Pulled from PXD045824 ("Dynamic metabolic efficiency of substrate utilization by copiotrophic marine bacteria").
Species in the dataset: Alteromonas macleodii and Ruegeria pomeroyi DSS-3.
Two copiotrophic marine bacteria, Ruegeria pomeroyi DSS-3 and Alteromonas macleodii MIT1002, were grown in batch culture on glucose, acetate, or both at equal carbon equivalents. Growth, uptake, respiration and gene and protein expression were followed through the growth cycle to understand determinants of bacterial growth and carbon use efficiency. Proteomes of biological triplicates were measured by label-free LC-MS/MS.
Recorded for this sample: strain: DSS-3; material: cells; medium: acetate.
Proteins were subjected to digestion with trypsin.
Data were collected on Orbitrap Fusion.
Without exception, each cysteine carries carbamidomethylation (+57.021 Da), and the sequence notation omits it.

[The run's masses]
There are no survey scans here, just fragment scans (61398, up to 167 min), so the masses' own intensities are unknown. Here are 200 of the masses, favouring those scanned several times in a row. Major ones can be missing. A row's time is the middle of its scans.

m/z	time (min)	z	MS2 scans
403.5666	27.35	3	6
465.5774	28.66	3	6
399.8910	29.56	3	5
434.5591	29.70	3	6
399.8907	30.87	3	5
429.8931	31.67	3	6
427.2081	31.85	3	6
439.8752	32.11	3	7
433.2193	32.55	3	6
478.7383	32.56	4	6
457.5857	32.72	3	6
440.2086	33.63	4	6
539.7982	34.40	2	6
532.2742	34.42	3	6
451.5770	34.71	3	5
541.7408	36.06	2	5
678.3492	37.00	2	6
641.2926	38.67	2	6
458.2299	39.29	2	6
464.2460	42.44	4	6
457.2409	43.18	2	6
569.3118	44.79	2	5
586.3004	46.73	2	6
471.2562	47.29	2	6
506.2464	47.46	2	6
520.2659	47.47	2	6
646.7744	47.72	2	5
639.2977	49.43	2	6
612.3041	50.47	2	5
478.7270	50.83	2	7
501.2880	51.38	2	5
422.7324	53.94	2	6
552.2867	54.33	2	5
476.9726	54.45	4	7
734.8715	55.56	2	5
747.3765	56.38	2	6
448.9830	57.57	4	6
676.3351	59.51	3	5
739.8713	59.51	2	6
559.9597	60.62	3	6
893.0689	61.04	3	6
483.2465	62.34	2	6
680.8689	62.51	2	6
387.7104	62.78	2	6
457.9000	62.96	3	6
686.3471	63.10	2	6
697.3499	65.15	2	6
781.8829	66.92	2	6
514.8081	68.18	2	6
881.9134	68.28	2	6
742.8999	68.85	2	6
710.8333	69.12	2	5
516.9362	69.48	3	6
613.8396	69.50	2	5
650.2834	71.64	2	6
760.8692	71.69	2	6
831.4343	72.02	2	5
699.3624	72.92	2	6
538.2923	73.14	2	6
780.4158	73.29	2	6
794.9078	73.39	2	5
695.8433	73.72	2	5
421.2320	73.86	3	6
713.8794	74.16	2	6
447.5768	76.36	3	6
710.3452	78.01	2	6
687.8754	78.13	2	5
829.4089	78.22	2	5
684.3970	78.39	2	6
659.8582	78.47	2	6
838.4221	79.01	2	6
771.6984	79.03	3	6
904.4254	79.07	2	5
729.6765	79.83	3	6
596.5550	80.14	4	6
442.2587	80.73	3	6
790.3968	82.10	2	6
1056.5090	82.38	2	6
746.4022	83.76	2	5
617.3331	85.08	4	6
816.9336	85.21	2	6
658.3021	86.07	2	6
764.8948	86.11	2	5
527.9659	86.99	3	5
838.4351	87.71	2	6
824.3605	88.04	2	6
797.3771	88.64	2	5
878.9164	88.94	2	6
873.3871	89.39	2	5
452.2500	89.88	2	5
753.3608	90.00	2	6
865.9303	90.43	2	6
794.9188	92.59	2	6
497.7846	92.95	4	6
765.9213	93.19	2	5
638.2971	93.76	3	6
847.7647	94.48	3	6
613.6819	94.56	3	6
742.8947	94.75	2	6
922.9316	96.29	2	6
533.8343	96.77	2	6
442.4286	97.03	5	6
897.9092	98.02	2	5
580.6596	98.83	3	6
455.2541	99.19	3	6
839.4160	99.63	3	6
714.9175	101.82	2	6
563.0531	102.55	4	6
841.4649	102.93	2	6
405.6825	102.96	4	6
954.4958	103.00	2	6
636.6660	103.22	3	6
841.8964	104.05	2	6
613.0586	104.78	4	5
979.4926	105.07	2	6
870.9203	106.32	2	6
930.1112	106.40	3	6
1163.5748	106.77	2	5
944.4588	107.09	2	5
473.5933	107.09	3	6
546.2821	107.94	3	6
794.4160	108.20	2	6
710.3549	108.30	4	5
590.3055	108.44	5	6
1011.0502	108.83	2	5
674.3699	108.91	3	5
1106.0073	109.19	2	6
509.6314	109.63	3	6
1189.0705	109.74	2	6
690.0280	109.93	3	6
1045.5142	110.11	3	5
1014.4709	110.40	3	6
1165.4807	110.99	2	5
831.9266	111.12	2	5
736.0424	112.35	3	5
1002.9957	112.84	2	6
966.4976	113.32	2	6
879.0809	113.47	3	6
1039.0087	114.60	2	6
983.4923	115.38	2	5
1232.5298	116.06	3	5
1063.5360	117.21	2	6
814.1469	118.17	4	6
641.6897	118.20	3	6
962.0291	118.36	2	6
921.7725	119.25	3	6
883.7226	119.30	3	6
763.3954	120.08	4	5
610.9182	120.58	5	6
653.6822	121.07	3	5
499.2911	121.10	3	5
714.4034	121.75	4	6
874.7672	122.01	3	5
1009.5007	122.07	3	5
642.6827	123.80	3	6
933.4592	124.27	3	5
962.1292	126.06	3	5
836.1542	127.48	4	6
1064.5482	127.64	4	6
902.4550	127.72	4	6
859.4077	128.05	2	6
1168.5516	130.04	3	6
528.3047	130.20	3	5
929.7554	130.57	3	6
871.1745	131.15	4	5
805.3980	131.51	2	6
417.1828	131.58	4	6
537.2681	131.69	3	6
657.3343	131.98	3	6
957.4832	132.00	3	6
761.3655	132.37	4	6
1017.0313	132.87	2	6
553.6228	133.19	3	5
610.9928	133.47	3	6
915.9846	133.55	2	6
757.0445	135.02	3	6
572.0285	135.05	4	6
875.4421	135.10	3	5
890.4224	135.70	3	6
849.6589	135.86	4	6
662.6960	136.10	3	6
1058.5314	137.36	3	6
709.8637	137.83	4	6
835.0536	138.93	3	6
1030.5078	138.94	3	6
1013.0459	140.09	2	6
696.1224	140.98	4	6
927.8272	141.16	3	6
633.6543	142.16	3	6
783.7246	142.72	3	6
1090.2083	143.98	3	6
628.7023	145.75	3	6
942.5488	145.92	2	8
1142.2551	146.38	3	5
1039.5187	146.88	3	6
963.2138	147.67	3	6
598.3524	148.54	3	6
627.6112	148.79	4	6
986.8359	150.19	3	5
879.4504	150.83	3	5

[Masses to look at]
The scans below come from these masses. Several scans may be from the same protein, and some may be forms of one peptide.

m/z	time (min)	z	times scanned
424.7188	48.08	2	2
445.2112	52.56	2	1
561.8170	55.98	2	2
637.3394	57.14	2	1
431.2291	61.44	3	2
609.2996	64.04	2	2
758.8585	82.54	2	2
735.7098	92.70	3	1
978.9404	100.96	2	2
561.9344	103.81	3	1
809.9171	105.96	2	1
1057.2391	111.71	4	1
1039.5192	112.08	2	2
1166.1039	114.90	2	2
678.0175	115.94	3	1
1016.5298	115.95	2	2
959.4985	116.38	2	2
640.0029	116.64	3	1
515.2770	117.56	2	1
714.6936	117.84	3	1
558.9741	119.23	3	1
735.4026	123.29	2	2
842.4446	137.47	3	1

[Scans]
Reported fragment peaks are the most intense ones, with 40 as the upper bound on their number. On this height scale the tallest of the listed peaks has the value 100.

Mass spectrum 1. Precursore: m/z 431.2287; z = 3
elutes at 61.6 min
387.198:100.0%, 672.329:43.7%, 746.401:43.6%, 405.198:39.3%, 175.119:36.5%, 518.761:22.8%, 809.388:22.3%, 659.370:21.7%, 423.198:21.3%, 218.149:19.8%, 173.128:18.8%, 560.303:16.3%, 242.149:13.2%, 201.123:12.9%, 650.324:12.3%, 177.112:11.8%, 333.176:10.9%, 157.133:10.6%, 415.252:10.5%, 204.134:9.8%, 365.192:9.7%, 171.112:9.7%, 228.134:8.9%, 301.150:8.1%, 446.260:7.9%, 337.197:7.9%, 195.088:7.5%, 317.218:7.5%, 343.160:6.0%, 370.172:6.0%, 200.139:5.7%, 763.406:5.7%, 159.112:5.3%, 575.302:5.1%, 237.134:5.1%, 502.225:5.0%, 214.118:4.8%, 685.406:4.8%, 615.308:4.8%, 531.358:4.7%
Top hit: AAIGAVHGLDPDR, near certain
From: Histidinol-phosphate aminotransferase (hisC, Q5LNM6)
What each peak is:
IG internal 171.112
y1 175.119
HG internal 195.088
GAV internal 228.134
VH internal 237.134
AIG internal 242.149
GAVH internal 365.192
y3-NH3 370.172
y3 387.198
y7 2+ 405.198
HGLD internal 423.198
y4 502.225
y10 2+ 518.761
y11 2+ 575.302
y5 615.308
y6 672.329
y7 809.388

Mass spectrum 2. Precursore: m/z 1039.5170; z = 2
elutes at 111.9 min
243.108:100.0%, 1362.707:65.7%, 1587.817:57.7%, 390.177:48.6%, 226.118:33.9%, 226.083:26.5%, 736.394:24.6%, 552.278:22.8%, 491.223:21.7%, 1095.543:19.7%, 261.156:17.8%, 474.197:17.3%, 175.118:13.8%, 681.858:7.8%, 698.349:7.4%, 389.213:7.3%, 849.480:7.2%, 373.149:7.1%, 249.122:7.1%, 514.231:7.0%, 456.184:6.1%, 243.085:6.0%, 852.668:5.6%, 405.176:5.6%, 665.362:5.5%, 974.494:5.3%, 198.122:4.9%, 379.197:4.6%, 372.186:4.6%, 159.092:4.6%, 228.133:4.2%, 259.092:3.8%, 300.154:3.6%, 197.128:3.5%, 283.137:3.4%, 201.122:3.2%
Top hit: NQFTPQPGIMDIALYQGGK, near certain
From: Histidinol-phosphate aminotransferase (hisC, Q5LNM6)
What each peak is:
PQ-CO internal 198.122
b2-NH3 226.083
PQ internal 226.118
b2 243.108
FT internal 249.122
y3 261.156
QPG internal 283.137
DIA internal 300.154
y4-NH3 372.186
b3-NH3 373.149
y4 389.213
b3 390.177
b4-NH3 474.197
b4 491.223
PGIMD internal 514.231
y5 552.278
y6 665.362
y13 2+ 681.858
y7 736.394
y8 849.480
y10 1095.543
y13 1362.707
y15 1587.817

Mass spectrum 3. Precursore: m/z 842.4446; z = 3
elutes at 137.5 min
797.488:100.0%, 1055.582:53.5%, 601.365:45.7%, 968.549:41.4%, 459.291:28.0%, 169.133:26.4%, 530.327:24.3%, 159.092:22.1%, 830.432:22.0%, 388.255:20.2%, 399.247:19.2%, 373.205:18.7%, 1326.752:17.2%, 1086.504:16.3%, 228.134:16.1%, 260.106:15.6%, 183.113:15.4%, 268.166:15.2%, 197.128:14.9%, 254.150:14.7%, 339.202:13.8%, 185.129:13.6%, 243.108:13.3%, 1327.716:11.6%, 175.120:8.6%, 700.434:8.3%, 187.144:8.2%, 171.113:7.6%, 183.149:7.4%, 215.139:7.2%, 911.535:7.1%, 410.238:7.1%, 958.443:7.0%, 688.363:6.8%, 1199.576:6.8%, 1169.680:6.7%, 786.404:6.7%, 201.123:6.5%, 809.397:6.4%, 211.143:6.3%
Top hit: GAVGGEGWLMQLGTLSGNPVAAAAGLK, near certain
From: Glutamate-1-semialdehyde 2,1-aminomutase (hemL, Q5LT17)
What each peak is:
imm. W 159.092
PV-CO internal 169.133
AV internal 171.113
LS-H2O internal 183.113
TL-CO internal 187.144
PV internal 197.128
LS internal 201.123
TL internal 215.139
b3 228.134
MQ internal 260.106
PVA internal 268.166
PVAA internal 339.202
y4 388.255
y9 2+ 399.247
PVAAA internal 410.238
y5 459.291
y6 530.327
y7 601.365
y8 700.434
y9 797.488
b9-H2O 809.397
y10 911.535
b10 958.443
y11 968.549
y12 1055.582
b11 1086.504
b12 1199.576

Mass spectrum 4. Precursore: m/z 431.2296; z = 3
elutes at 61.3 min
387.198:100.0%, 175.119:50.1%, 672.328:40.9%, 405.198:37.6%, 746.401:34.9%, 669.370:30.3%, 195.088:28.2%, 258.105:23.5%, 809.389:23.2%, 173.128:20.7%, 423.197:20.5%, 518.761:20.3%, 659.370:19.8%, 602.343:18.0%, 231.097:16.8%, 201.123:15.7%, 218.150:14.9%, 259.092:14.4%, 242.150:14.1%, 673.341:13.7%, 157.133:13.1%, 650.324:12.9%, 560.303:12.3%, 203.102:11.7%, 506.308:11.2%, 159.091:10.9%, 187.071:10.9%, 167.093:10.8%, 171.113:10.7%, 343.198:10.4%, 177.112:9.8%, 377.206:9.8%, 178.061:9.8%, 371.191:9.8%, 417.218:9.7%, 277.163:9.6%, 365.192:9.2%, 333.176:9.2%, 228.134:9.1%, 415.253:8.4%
Same precursor as scan 1 and at about the same time. The peaks in common include that scan's y1, y3, y6, y7, y7 2+ and y10 2+.
Top hit: AAIGAVHGLDPDR, very likely
From: Histidinol-phosphate aminotransferase (hisC, Q5LNM6)
What each peak is:
HG-CO internal 167.093
IG internal 171.113
y1 175.119
HG internal 195.088
GAV internal 228.134
AIG internal 242.150
GAVH internal 365.192
y3 387.198
y7 2+ 405.198
HGLD internal 423.197
y10 2+ 518.761
b7-H2O 602.343
y6 672.328
y7 809.389

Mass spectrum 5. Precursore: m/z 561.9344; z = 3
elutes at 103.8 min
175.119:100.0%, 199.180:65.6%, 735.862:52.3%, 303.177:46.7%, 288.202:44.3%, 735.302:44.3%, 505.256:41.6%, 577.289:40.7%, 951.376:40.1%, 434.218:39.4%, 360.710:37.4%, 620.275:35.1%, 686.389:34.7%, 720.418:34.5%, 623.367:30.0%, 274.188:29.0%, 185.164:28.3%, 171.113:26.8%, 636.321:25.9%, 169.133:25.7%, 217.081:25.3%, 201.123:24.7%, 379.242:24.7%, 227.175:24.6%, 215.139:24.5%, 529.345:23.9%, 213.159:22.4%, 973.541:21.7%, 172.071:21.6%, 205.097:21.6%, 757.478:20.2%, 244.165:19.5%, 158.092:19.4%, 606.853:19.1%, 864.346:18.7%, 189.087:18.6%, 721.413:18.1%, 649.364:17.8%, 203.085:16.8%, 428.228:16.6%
Top hit: none found

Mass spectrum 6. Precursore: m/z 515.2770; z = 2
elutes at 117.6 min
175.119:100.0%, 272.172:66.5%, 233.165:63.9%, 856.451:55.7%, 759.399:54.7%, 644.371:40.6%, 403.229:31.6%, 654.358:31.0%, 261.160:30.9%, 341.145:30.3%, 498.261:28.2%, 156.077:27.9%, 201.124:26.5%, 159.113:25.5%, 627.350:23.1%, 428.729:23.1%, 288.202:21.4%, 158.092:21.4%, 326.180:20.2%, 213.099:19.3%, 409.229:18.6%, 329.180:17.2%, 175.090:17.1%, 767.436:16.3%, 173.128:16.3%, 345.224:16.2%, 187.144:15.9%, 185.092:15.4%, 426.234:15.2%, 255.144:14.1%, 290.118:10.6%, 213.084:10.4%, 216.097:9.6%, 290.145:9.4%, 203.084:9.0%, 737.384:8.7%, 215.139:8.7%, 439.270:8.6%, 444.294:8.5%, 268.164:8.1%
Top hit: LGTGMPQGLR, toss-up; alternatively FDRLPEPR, long shot
From: NAD(P)-dependent oxidoreductase (KBY27_12165, A0A9Q3WME7), if the peptide is right
What each peak is, taking the likeliest candidate:
y1-NH3 158.092
y1 175.119
y2 288.202
b4 329.180
y3 345.224
Likely interfering peptide: LFLSQILGH [z=2] - y1 156.077, y2 213.099, b2 261.160, y3 326.180, y4 439.270, y6 654.358, y7 767.436

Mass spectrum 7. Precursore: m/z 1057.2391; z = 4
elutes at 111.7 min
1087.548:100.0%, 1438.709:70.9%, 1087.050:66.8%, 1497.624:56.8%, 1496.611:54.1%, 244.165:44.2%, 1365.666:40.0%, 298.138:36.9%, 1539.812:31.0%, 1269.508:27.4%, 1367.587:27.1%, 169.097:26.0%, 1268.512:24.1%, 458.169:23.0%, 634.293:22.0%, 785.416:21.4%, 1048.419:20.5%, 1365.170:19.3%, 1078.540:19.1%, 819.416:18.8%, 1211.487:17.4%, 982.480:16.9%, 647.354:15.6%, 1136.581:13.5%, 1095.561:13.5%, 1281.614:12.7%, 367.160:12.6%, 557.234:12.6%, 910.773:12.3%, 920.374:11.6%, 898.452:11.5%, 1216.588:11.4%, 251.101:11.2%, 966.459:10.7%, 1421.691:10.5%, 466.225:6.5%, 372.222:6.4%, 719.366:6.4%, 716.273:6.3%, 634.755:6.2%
Top hit: unidentified

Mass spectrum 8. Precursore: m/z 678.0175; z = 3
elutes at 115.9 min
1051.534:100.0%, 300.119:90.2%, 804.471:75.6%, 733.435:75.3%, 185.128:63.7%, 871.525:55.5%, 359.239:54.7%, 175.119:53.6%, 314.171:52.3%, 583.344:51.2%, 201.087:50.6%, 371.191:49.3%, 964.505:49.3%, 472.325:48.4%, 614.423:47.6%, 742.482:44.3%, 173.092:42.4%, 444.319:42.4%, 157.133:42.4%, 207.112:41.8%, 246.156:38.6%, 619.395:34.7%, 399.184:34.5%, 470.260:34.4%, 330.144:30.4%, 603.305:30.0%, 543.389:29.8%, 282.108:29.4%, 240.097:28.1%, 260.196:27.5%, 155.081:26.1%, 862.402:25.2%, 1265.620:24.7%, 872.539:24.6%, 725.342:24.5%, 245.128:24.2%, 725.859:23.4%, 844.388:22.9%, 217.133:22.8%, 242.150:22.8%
Top hit: LAELGVPSDVSCANFILAR, very likely
From: Histidinol-phosphate aminotransferase (hisC, Q5LNM6)
What each peak is:
a2 157.133
y1 175.119
b2 185.128
y2 246.156
PSD-H2O internal 282.108
PSD internal 300.119
b3 314.171
y3 359.239
AELG internal 371.191
VPSD internal 399.184
y4 472.325
b6 583.344
y5 619.395
y6 733.435
y7 804.471
y8 964.505
y9 1051.534
y11 1265.620
Likely interfering peptide: EAFAGKEELSVEQAVALIK [z=3] - b2 201.087, y2 260.196, y4 444.319, y5 543.389, y6 614.423, y7 742.482, y8 871.525

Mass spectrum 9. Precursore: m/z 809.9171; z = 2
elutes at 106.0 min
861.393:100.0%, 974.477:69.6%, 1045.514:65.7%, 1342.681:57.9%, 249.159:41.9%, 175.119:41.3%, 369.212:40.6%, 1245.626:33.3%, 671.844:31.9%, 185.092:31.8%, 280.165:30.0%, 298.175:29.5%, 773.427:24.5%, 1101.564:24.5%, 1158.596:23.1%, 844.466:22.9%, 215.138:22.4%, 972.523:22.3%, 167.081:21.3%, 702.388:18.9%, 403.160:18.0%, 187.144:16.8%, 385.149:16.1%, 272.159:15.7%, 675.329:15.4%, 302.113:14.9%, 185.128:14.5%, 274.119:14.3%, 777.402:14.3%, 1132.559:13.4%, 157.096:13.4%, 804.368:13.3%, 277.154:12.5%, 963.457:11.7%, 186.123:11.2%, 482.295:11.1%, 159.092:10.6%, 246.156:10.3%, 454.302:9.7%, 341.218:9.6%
Top hit: LYPSLALGEEELER, near certain
From: Glutamate-1-semialdehyde 2,1-aminomutase (hemL, Q5LT17)
What each peak is:
PS-CO internal 157.096
PS-H2O internal 167.081
y1 175.119
PS internal 185.092
LA internal 185.128
a2 249.159
SLA internal 272.159
b2 277.154
PSL-H2O internal 280.165
PSL internal 298.175
PSLA internal 369.212
PSLAL internal 482.295
y12 2+ 671.844
y5 675.329
y6 804.368
y7 861.393
y8 974.477
y9 1045.514
y10 1158.596
y11 1245.626
y12 1342.681

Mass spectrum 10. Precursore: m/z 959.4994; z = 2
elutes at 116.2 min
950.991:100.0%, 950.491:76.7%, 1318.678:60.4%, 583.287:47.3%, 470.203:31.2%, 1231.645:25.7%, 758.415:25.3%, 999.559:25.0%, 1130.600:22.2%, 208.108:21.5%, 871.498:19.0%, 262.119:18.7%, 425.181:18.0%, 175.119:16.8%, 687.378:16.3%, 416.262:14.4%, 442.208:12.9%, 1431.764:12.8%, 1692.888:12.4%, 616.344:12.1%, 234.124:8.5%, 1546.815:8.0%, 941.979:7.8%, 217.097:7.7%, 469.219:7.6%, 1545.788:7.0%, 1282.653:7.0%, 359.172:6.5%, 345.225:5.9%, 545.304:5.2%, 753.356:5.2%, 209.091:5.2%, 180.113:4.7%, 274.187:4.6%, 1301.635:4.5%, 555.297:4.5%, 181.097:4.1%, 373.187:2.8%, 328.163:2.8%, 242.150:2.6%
Top hit: QPFNLSTMQLAAAEAAVR, near certain
From: Histidinol-phosphate aminotransferase (hisC, Q5LNM6)
What each peak is:
y1 175.119
b2-H2O 208.108
b2-NH3 209.091
FN-CO internal 234.124
QL internal 242.150
FN internal 262.119
y2 274.187
y3 345.225
PFN internal 359.172
b3 373.187
y4 416.262
b4-H2O 469.219
b4-NH3 470.203
y5 545.304
b5-NH3 583.287
y6 616.344
y7 687.378
y8 758.415
y9 871.498
precursor-H2O 2+ 950.491
precursor-NH3 2+ 950.991
y10 999.559
y11 1130.600
y12 1231.645
y13 1318.678
y14 1431.764
y16 1692.888

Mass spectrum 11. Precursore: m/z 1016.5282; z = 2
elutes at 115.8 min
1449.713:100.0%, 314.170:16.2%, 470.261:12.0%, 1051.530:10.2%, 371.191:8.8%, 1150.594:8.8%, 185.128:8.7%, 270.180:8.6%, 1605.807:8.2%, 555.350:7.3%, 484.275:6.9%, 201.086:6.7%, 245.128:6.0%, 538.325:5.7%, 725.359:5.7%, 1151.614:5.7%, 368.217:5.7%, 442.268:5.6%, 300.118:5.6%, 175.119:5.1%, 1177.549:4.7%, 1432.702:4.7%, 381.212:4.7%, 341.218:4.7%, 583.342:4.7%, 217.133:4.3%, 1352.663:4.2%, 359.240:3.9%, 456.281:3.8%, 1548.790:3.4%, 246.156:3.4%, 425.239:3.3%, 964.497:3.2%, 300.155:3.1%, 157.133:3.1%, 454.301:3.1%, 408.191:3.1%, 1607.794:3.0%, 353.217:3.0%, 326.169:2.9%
The same neutral mass as scan 8, at another charge and at about the same time. Shared peaks include scan 8's b2, b3, b6, y1, y2, y3, y8 and y9.
Top hit: LAELGVPSDVSCANFILAR, near certain
From: Histidinol-phosphate aminotransferase (hisC, Q5LNM6)
What each peak is:
a2 157.133
y1 175.119
b2 185.128
AE internal 201.086
y2 246.156
LGV internal 270.180
PSD internal 300.118
ELG internal 300.155
b3 314.170
y3 359.240
AELG internal 371.191
a5 456.281
b5 484.275
a6 555.350
b6 583.342
y13 2+ 725.359
y8 964.497
y9 1051.530
y10 1150.594
y12 1352.663
y13-NH3 1432.702
y13 1449.713
y14 1548.790
y15 1605.807

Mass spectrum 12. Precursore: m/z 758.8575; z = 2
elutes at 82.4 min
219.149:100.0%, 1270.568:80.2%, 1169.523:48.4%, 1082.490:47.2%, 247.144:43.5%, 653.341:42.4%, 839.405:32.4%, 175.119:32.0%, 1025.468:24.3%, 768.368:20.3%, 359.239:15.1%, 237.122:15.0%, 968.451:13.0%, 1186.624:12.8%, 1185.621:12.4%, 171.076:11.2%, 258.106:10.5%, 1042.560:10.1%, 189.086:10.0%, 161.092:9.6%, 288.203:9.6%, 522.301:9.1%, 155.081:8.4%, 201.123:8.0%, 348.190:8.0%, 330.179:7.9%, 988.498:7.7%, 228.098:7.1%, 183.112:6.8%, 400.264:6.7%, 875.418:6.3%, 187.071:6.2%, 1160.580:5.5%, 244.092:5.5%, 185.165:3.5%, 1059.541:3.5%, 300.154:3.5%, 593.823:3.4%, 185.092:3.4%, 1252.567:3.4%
Top hit: FVTSGGEADMYAIR, near certain
From: Glutamate-1-semialdehyde 2,1-aminomutase (hemL, Q5LT17)
What each peak is:
TS-CO internal 161.092
TS-H2O internal 171.076
y1 175.119
VT-H2O internal 183.112
GE internal 187.071
TS internal 189.086
VT internal 201.123
a2 219.149
GGE internal 244.092
b2 247.144
GEA internal 258.106
y2 288.203
b3-H2O 330.179
b3 348.190
y3 359.239
y4 522.301
y5 653.341
y6 768.368
y7 839.405
y8 968.451
y9 1025.468
y10 1082.490
y11 1169.523
y12-H2O 1252.567
y12 1270.568
Likely interfering peptide: GPMATAISENADALR [z=2] - b2 155.081, y8 875.418, y9 988.498, y10 1059.541, y11 1160.580

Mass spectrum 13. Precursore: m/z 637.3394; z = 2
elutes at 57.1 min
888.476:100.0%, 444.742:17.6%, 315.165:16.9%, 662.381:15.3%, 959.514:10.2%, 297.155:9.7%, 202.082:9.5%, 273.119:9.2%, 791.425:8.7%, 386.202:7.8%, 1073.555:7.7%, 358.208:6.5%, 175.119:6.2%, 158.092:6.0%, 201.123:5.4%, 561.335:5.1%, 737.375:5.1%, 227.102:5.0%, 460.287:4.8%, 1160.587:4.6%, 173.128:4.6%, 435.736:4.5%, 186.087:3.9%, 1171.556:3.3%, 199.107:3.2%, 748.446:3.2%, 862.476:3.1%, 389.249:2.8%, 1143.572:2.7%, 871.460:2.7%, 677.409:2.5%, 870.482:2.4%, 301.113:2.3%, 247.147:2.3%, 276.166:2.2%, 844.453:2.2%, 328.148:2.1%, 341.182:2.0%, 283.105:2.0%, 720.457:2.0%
Top hit: LSNAPETTALTR, near certain
From: Lipoprotein, putative (SPO2476, Q5LQL2)
What each peak is:
y1-NH3 158.092
a2 173.128
y1 175.119
NA internal 186.087
PE-CO internal 199.107
b2 201.123
SN internal 202.082
PE internal 227.102
SNA internal 273.119
y2 276.166
b3-H2O 297.155
b3 315.165
PET internal 328.148
a4 358.208
b4 386.202
y3 389.249
y8-H2O 2+ 435.736
y8 2+ 444.742
y4 460.287
y5 561.335
y6 662.381
y7 791.425
y8 888.476
y9 959.514
y10 1073.555
y11 1160.587

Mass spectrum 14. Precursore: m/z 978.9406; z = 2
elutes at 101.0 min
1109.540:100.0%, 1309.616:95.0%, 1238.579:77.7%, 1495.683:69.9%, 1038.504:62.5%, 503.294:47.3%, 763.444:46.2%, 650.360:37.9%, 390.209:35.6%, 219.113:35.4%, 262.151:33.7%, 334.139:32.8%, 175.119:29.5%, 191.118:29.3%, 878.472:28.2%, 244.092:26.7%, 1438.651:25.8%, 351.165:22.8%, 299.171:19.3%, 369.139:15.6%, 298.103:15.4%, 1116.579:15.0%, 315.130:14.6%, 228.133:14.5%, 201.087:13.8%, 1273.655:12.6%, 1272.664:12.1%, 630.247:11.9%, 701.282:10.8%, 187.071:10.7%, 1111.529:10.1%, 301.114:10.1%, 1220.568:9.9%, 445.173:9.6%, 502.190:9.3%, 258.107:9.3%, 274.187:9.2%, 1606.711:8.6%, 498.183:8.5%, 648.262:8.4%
Top hit: FADQGEAEACDLFLQSR, near certain
From: Histidinol-phosphate aminotransferase (hisC, Q5LNM6)
What each peak is:
y1 175.119
AD internal 187.071
a2 191.118
EA internal 201.087
b2 219.113
DQ internal 244.092
GEA internal 258.107
y2 262.151
DQG internal 301.114
ADQ internal 315.130
b3 334.139
y3 390.209
b4-NH3 445.173
b5-NH3 502.190
y4 503.294
b6-H2O 630.247
b6 648.262
y5 650.360
b7-H2O 701.282
y6 763.444
y7 878.472
y8 1038.504
y9 1109.540
y10-H2O 1220.568
y10 1238.579
y11 1309.616
y12 1438.651
y13 1495.683
y14-NH3 1606.711

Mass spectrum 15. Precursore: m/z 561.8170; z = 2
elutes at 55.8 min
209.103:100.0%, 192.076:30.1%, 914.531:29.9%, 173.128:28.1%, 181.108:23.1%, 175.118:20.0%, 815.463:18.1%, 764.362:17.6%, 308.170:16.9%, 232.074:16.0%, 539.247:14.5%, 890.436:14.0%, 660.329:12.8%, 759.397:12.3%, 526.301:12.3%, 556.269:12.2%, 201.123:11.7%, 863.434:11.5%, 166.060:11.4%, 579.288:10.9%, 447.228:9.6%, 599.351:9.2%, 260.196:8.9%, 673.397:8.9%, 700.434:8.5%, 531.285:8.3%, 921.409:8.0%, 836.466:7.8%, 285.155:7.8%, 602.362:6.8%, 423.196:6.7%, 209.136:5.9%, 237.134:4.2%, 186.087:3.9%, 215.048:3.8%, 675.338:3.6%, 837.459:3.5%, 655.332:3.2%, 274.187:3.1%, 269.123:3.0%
Top hit: AHVDGVANVIK, near certain
From: Histidinol-phosphate aminotransferase (hisC, Q5LNM6)
What each peak is:
a2 181.108
AN internal 186.087
b2 209.103
HV internal 237.134
y2 260.196
VAN internal 285.155
b3 308.170
b4 423.196
y10 2+ 526.301
b6 579.288
y7 700.434
b8 764.362
y8 815.463
b9 863.434
y9 914.531
Likely interfering peptide: ACMVEVAGER [z=2] - y1 175.118, b2 232.074, y5 531.285, y6 660.329, y7 759.397, y8 890.436

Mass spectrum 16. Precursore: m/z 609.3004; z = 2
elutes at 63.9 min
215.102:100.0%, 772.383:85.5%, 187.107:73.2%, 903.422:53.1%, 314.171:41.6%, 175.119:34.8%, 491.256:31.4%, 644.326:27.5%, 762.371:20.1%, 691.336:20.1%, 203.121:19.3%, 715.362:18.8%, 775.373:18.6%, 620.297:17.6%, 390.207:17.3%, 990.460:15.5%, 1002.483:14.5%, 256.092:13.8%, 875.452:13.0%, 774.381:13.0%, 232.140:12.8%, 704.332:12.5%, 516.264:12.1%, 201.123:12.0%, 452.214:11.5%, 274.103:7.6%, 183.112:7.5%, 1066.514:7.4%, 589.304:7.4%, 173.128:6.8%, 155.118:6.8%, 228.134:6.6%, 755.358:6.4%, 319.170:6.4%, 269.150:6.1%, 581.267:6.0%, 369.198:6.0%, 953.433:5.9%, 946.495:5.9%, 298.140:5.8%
Top hit: LNSQADWVER, very likely
From: Glutamate-1-semialdehyde 2,1-aminomutase (hemL, Q5LT17)
What each peak is:
y1 175.119
b2 228.134
b3-NH3 298.140
y7 2+ 452.214
y4 589.304
y5 704.332
y6 775.373
y7 903.422
y8 990.460
Likely interfering peptide: DVVMGAGAFHGR [z=2] - b2 215.102, y2 232.140, b3 314.171, y3 369.198, y4 516.264, y6 644.326, y7 715.362, y8 772.383, y10 1002.483

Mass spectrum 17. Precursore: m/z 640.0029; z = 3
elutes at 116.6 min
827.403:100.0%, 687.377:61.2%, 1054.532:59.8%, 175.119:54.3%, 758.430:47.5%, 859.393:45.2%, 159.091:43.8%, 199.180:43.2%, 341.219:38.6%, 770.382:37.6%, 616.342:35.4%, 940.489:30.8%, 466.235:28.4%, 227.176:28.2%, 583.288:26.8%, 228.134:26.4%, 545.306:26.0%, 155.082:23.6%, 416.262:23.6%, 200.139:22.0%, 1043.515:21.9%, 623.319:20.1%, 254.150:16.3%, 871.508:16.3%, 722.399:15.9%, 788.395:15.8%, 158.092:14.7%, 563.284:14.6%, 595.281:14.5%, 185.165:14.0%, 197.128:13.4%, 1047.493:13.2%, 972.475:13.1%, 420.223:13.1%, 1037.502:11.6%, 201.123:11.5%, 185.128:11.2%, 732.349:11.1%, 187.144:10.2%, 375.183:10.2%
Same neutral mass as scan 10, at another charge and at about the same time. Shared peaks include scan 10's y1, y4, y5, y6, y7 and y9.
Top hit: QPFNLSTMQLAAAEAAVR, very likely
From: Histidinol-phosphate aminotransferase (hisC, Q5LNM6)
What each peak is:
y1-NH3 158.092
y1 175.119
y4 416.262
y5 545.306
b5-NH3 583.288
y6 616.342
y7 687.377
b7-H2O 770.382
b7 788.395
y9 871.508
b9 1047.493
Likely interfering peptide: ILNLGFTEAFR [z=2] - b2 227.176, b3 341.219, y5 623.319, y7 827.403, y8 940.489, y9 1054.532

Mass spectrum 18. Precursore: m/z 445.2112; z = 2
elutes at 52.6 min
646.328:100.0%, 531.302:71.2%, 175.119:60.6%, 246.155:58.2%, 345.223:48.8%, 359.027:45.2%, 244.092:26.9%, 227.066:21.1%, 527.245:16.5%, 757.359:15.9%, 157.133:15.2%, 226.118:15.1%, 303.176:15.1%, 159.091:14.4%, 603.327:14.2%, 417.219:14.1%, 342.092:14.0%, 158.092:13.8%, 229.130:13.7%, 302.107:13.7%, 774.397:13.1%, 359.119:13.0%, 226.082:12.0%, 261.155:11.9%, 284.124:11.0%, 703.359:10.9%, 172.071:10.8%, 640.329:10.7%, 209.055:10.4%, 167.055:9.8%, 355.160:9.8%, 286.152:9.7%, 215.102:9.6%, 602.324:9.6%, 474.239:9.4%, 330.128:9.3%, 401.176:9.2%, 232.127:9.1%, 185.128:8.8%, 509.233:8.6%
Top hit: DQDWVAR, near certain
From: Histidinol-phosphate aminotransferase (hisC, Q5LNM6)
What each peak is:
y1-NH3 158.092
imm. W 159.091
y1 175.119
b2-H2O 226.082
b2-NH3 227.066
y2-NH3 229.130
b2 244.092
y2 246.155
WV internal 286.152
b3-NH3 342.092
y3 345.223
b3 359.119
y4 531.302
y5 646.328
y6-NH3 757.359

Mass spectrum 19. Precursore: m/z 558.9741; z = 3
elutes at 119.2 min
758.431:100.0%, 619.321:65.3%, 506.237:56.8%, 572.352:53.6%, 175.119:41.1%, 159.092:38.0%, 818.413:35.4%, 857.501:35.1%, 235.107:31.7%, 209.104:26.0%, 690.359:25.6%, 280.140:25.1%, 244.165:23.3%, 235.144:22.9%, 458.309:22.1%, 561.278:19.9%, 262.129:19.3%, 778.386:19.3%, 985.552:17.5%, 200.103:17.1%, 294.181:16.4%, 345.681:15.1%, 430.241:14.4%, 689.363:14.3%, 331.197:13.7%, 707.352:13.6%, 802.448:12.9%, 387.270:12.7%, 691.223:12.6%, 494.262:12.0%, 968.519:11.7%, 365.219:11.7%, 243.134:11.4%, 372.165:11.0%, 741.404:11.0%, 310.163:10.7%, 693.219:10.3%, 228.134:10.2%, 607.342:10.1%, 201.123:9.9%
Top hit: HAAPELAQVWNAVLR, near certain
From: Glutamate-1-semialdehyde 2,1-aminomutase (hemL, Q5LT17)
What each peak is:
imm. W 159.092
y1 175.119
AQ internal 200.103
b2 209.104
QV internal 228.134
EL internal 243.134
b3-H2O 262.129
b3 280.140
b6 2+ 310.163
b7 2+ 345.681
WNA internal 372.165
y3 387.270
y4 458.309
b5 506.237
y5 572.352
b6 619.321
b7 690.359
y6-NH3 741.404
y6 758.431
b8 818.413
y7 857.501
y8 985.552

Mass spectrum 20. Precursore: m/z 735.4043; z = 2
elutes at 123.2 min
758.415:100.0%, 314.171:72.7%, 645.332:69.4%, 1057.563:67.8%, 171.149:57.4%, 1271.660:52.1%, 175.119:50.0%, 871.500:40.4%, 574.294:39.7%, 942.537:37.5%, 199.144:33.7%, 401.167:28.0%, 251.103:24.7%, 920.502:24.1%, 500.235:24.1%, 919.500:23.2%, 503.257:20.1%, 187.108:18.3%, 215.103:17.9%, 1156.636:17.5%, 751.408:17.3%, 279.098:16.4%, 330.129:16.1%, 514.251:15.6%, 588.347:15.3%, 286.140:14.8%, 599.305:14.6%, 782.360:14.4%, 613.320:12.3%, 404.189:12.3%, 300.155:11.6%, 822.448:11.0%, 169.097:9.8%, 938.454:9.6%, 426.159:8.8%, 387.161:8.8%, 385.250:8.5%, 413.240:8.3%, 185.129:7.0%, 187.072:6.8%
Top hit: VVDVDAILAAVNDR, near certain
From: Histidinol-phosphate aminotransferase (hisC, Q5LNM6)
What each peak is:
a2 171.149
y1 175.119
AI internal 185.129
DA internal 187.072
VD-CO internal 187.108
b2 199.144
VD internal 215.103
VDA internal 286.140
DAI internal 300.155
b3 314.171
DVD internal 330.129
y3-NH3 387.161
DVDA internal 401.167
y3 404.189
b4 413.240
y4 503.257
y5 574.294
b6 599.305
y6 645.332
y7 758.415
y8 871.500
y9 942.537
y10 1057.563
y11 1156.636
y12 1271.660

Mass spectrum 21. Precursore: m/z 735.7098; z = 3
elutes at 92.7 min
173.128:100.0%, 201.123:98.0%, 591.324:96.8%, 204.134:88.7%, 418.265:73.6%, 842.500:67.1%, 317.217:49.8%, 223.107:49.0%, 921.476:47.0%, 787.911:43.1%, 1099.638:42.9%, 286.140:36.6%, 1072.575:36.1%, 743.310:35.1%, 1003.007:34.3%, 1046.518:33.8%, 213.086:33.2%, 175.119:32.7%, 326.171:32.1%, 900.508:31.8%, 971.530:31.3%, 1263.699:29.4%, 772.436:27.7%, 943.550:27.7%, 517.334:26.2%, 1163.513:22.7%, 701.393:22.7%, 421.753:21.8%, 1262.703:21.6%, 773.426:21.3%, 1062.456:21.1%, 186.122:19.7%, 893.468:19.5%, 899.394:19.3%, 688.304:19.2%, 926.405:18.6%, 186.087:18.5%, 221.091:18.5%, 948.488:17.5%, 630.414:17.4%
Top hit: LSYGGAQEHYGVTPDIVTLGK, near certain
From: Glutamate-1-semialdehyde 2,1-aminomutase (hemL, Q5LT17)
What each peak is:
a2 173.128
GGA internal 186.087
y2-H2O 186.122
b2 201.123
y2 204.134
PD internal 213.086
YG internal 221.091
y3 317.217
PDI internal 326.171
y4 418.265
y8 2+ 421.753
y5 517.334
y6 630.414
y8 842.500
y18 2+ 921.476
b9-NH3 926.405
y9 943.550
y19 2+ 1003.007
y20 2+ 1046.518
y11 1099.638
b11 1163.513
y12 1262.703
y12 isotope 1263.699

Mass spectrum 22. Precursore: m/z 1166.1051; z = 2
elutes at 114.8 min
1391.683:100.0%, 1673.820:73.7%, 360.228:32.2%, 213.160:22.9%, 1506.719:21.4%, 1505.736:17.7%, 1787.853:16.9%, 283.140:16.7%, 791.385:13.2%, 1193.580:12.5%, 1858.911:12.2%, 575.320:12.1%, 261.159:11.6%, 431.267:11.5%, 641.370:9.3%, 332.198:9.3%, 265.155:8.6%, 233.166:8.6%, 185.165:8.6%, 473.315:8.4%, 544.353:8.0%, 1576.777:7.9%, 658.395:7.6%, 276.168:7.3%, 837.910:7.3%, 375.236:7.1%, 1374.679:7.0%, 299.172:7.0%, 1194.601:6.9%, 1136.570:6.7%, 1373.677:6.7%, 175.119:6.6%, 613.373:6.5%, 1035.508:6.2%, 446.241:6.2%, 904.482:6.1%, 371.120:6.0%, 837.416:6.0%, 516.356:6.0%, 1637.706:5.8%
Top hit: LVFLANPANPTGTMISEAEVTR, near certain
From: Histidinol-phosphate aminotransferase (hisC, Q5LNM6)
What each peak is:
y1 175.119
a2 185.165
b2 213.160
FL-CO internal 233.166
FL internal 261.159
y2 276.168
ANP internal 283.140
LAN internal 299.172
FLA internal 332.198
b3 360.228
y3 375.236
VFLA internal 431.267
FLAN internal 446.241
b4 473.315
a5 516.356
b5 544.353
y5 575.320
b6-NH3 641.370
b6 658.395
y7 791.385
y16 2+ 837.416
y16 2+ isotope 837.910
y8 904.482
y9 1035.508
y10 1136.570
y11 1193.580
y13-H2O 1373.677
y13-NH3 1374.679
y13 1391.683
y14 1505.736
y15 1576.777
y16 1673.820
y17 1787.853
y18 1858.911

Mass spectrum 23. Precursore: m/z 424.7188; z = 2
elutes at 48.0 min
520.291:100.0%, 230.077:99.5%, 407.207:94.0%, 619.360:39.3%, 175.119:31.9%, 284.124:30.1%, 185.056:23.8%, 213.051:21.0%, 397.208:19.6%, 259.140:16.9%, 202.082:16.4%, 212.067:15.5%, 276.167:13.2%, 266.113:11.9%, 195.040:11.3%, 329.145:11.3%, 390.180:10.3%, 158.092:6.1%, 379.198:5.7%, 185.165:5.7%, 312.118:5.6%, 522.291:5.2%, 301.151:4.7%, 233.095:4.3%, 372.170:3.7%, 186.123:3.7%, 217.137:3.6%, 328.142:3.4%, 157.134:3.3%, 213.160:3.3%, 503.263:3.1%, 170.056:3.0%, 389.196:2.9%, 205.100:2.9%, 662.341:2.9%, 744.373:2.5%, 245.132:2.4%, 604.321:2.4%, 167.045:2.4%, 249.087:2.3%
Top hit: DNVIMTR, near certain
From: Histidinol-phosphate aminotransferase (hisC, Q5LNM6)
What each peak is:
y1-NH3 158.092
y1 175.119
VI-CO internal 185.165
a2 202.082
MT-CO internal 205.100
b2-H2O 212.067
b2-NH3 213.051
VI internal 213.160
IM-CO internal 217.137
b2 230.077
MT internal 233.095
IM internal 245.132
y2-NH3 259.140
y2 276.167
a3 301.151
b3-NH3 312.118
b3 329.145
y3-H2O 389.196
y3-NH3 390.180
y3 407.207
y4-NH3 503.263
y4 520.291
y5 619.360

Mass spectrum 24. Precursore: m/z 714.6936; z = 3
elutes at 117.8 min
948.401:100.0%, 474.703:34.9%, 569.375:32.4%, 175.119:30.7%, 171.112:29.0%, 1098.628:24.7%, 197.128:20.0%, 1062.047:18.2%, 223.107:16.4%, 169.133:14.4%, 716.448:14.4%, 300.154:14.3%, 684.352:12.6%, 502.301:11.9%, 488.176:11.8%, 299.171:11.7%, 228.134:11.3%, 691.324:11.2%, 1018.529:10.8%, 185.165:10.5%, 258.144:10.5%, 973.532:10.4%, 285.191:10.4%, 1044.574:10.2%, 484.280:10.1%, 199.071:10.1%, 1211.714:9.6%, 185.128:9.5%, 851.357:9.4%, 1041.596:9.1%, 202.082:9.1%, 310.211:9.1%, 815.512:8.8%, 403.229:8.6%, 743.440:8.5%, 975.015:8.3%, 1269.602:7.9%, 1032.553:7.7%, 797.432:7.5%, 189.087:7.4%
Top hit: GIELAEAIVQAVPCCEQVR, near certain
From: Glutamate-1-semialdehyde 2,1-aminomutase (hemL, Q5LT17)
What each peak is:
VP-CO internal 169.133
b2 171.112
y1 175.119
LA internal 185.128
VP internal 197.128
VQ internal 228.134
VQA internal 299.171
b3 300.154
y7 2+ 474.703
b5 484.280
b7 684.352
y5 691.324
b8 797.432
y6 851.357
y7 948.401

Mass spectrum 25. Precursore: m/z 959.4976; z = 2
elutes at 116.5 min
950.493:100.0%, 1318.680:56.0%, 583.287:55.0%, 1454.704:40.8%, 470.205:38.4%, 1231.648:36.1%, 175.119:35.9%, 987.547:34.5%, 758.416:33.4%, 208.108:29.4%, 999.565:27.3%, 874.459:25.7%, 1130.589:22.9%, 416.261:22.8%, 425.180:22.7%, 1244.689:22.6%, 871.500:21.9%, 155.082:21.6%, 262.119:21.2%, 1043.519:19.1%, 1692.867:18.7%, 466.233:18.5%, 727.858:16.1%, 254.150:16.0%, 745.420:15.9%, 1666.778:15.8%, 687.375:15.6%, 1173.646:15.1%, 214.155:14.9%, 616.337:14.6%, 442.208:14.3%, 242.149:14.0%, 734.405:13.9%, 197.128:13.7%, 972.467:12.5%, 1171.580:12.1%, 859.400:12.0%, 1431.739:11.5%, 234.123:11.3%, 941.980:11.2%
The same precursor as scan 10 and at about the same time. Recurring here: that scan's y7, y8, y9, y10, y11, y12, y13 and y16.
Top hit: QPFNLSTMQLAAAEAAVR, near certain
From: Histidinol-phosphate aminotransferase (hisC, Q5LNM6)
What each peak is:
y1 175.119
b2-H2O 208.108
QL-CO internal 214.155
FN-CO internal 234.123
QL internal 242.149
FN internal 262.119
y4 416.261
b4-NH3 470.205
b5-NH3 583.287
y6 616.337
y7 687.375
y8 758.416
y9 871.500
precursor-H2O 2+ 950.493
y10 999.565
y11 1130.589
y12 1231.648
y13 1318.680
y16 1692.867

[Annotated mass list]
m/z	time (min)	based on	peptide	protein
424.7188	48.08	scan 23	DNVIMTR	hisC
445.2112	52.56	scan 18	DQDWVAR	hisC
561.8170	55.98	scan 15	AHVDGVANVIK	hisC
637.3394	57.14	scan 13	LSNAPETTALTR	Lipoprotein, putative (Q5LQL2)
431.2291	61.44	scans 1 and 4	AAIGAVHGLDPDR	hisC
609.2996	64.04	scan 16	LNSQADWVER	hemL
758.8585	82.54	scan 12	FVTSGGEADMYAIR	hemL
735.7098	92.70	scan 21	LSYGGAQEHYGVTPDIVTLGK	hemL
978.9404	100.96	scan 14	FADQGEAEACDLFLQSR	hisC
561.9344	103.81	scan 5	no label	-
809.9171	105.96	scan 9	LYPSLALGEEELER	hemL
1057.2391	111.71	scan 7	no label	-
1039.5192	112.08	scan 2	NQFTPQPGIMDIALYQGGK	hisC
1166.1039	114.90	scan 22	LVFLANPANPTGTMISEAEVTR	hisC
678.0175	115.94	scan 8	LAELGVPSDVSCANFILAR	hisC
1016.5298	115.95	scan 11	LAELGVPSDVSCANFILAR	hisC
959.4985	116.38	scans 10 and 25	QPFNLSTMQLAAAEAAVR	hisC
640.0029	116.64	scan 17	QPFNLSTMQLAAAEAAVR	hisC
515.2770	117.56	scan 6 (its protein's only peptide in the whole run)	LGTGMPQGLR (only a guess)	NAD(P)-dependent oxidoreductase (A0A9Q3WME7), if the peptide is right (rests on one peptide)
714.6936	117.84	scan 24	GIELAEAIVQAVPCCEQVR	hemL
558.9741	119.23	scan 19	HAAPELAQVWNAVLR	hemL
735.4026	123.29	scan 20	VVDVDAILAAVNDR	hisC
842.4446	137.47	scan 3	GAVGGEGWLMQLGTLSGNPVAAAAGLK	hemL

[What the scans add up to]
- Scans 1, 2, 4, 8, 10, 11, 14, 15, 17, 18, 20, 22, 23 and 25: 10 peptides of Histidinol-phosphate aminotransferase (hisC, Q5LNM6). These scans cover residues 2-31, 69-81, 136-149, 152-173, 208-214, 245-269 and 285-320 of its 361 residues.
- Scans 3, 9, 12, 16, 19, 21 and 24: 7 peptides of Glutamate-1-semialdehyde 2,1-aminomutase (hemL, Q5LT17). These scans cover residues 4-13, 88-120, 240-260, 284-310, 372-386 and 397-410 of its 424 residues.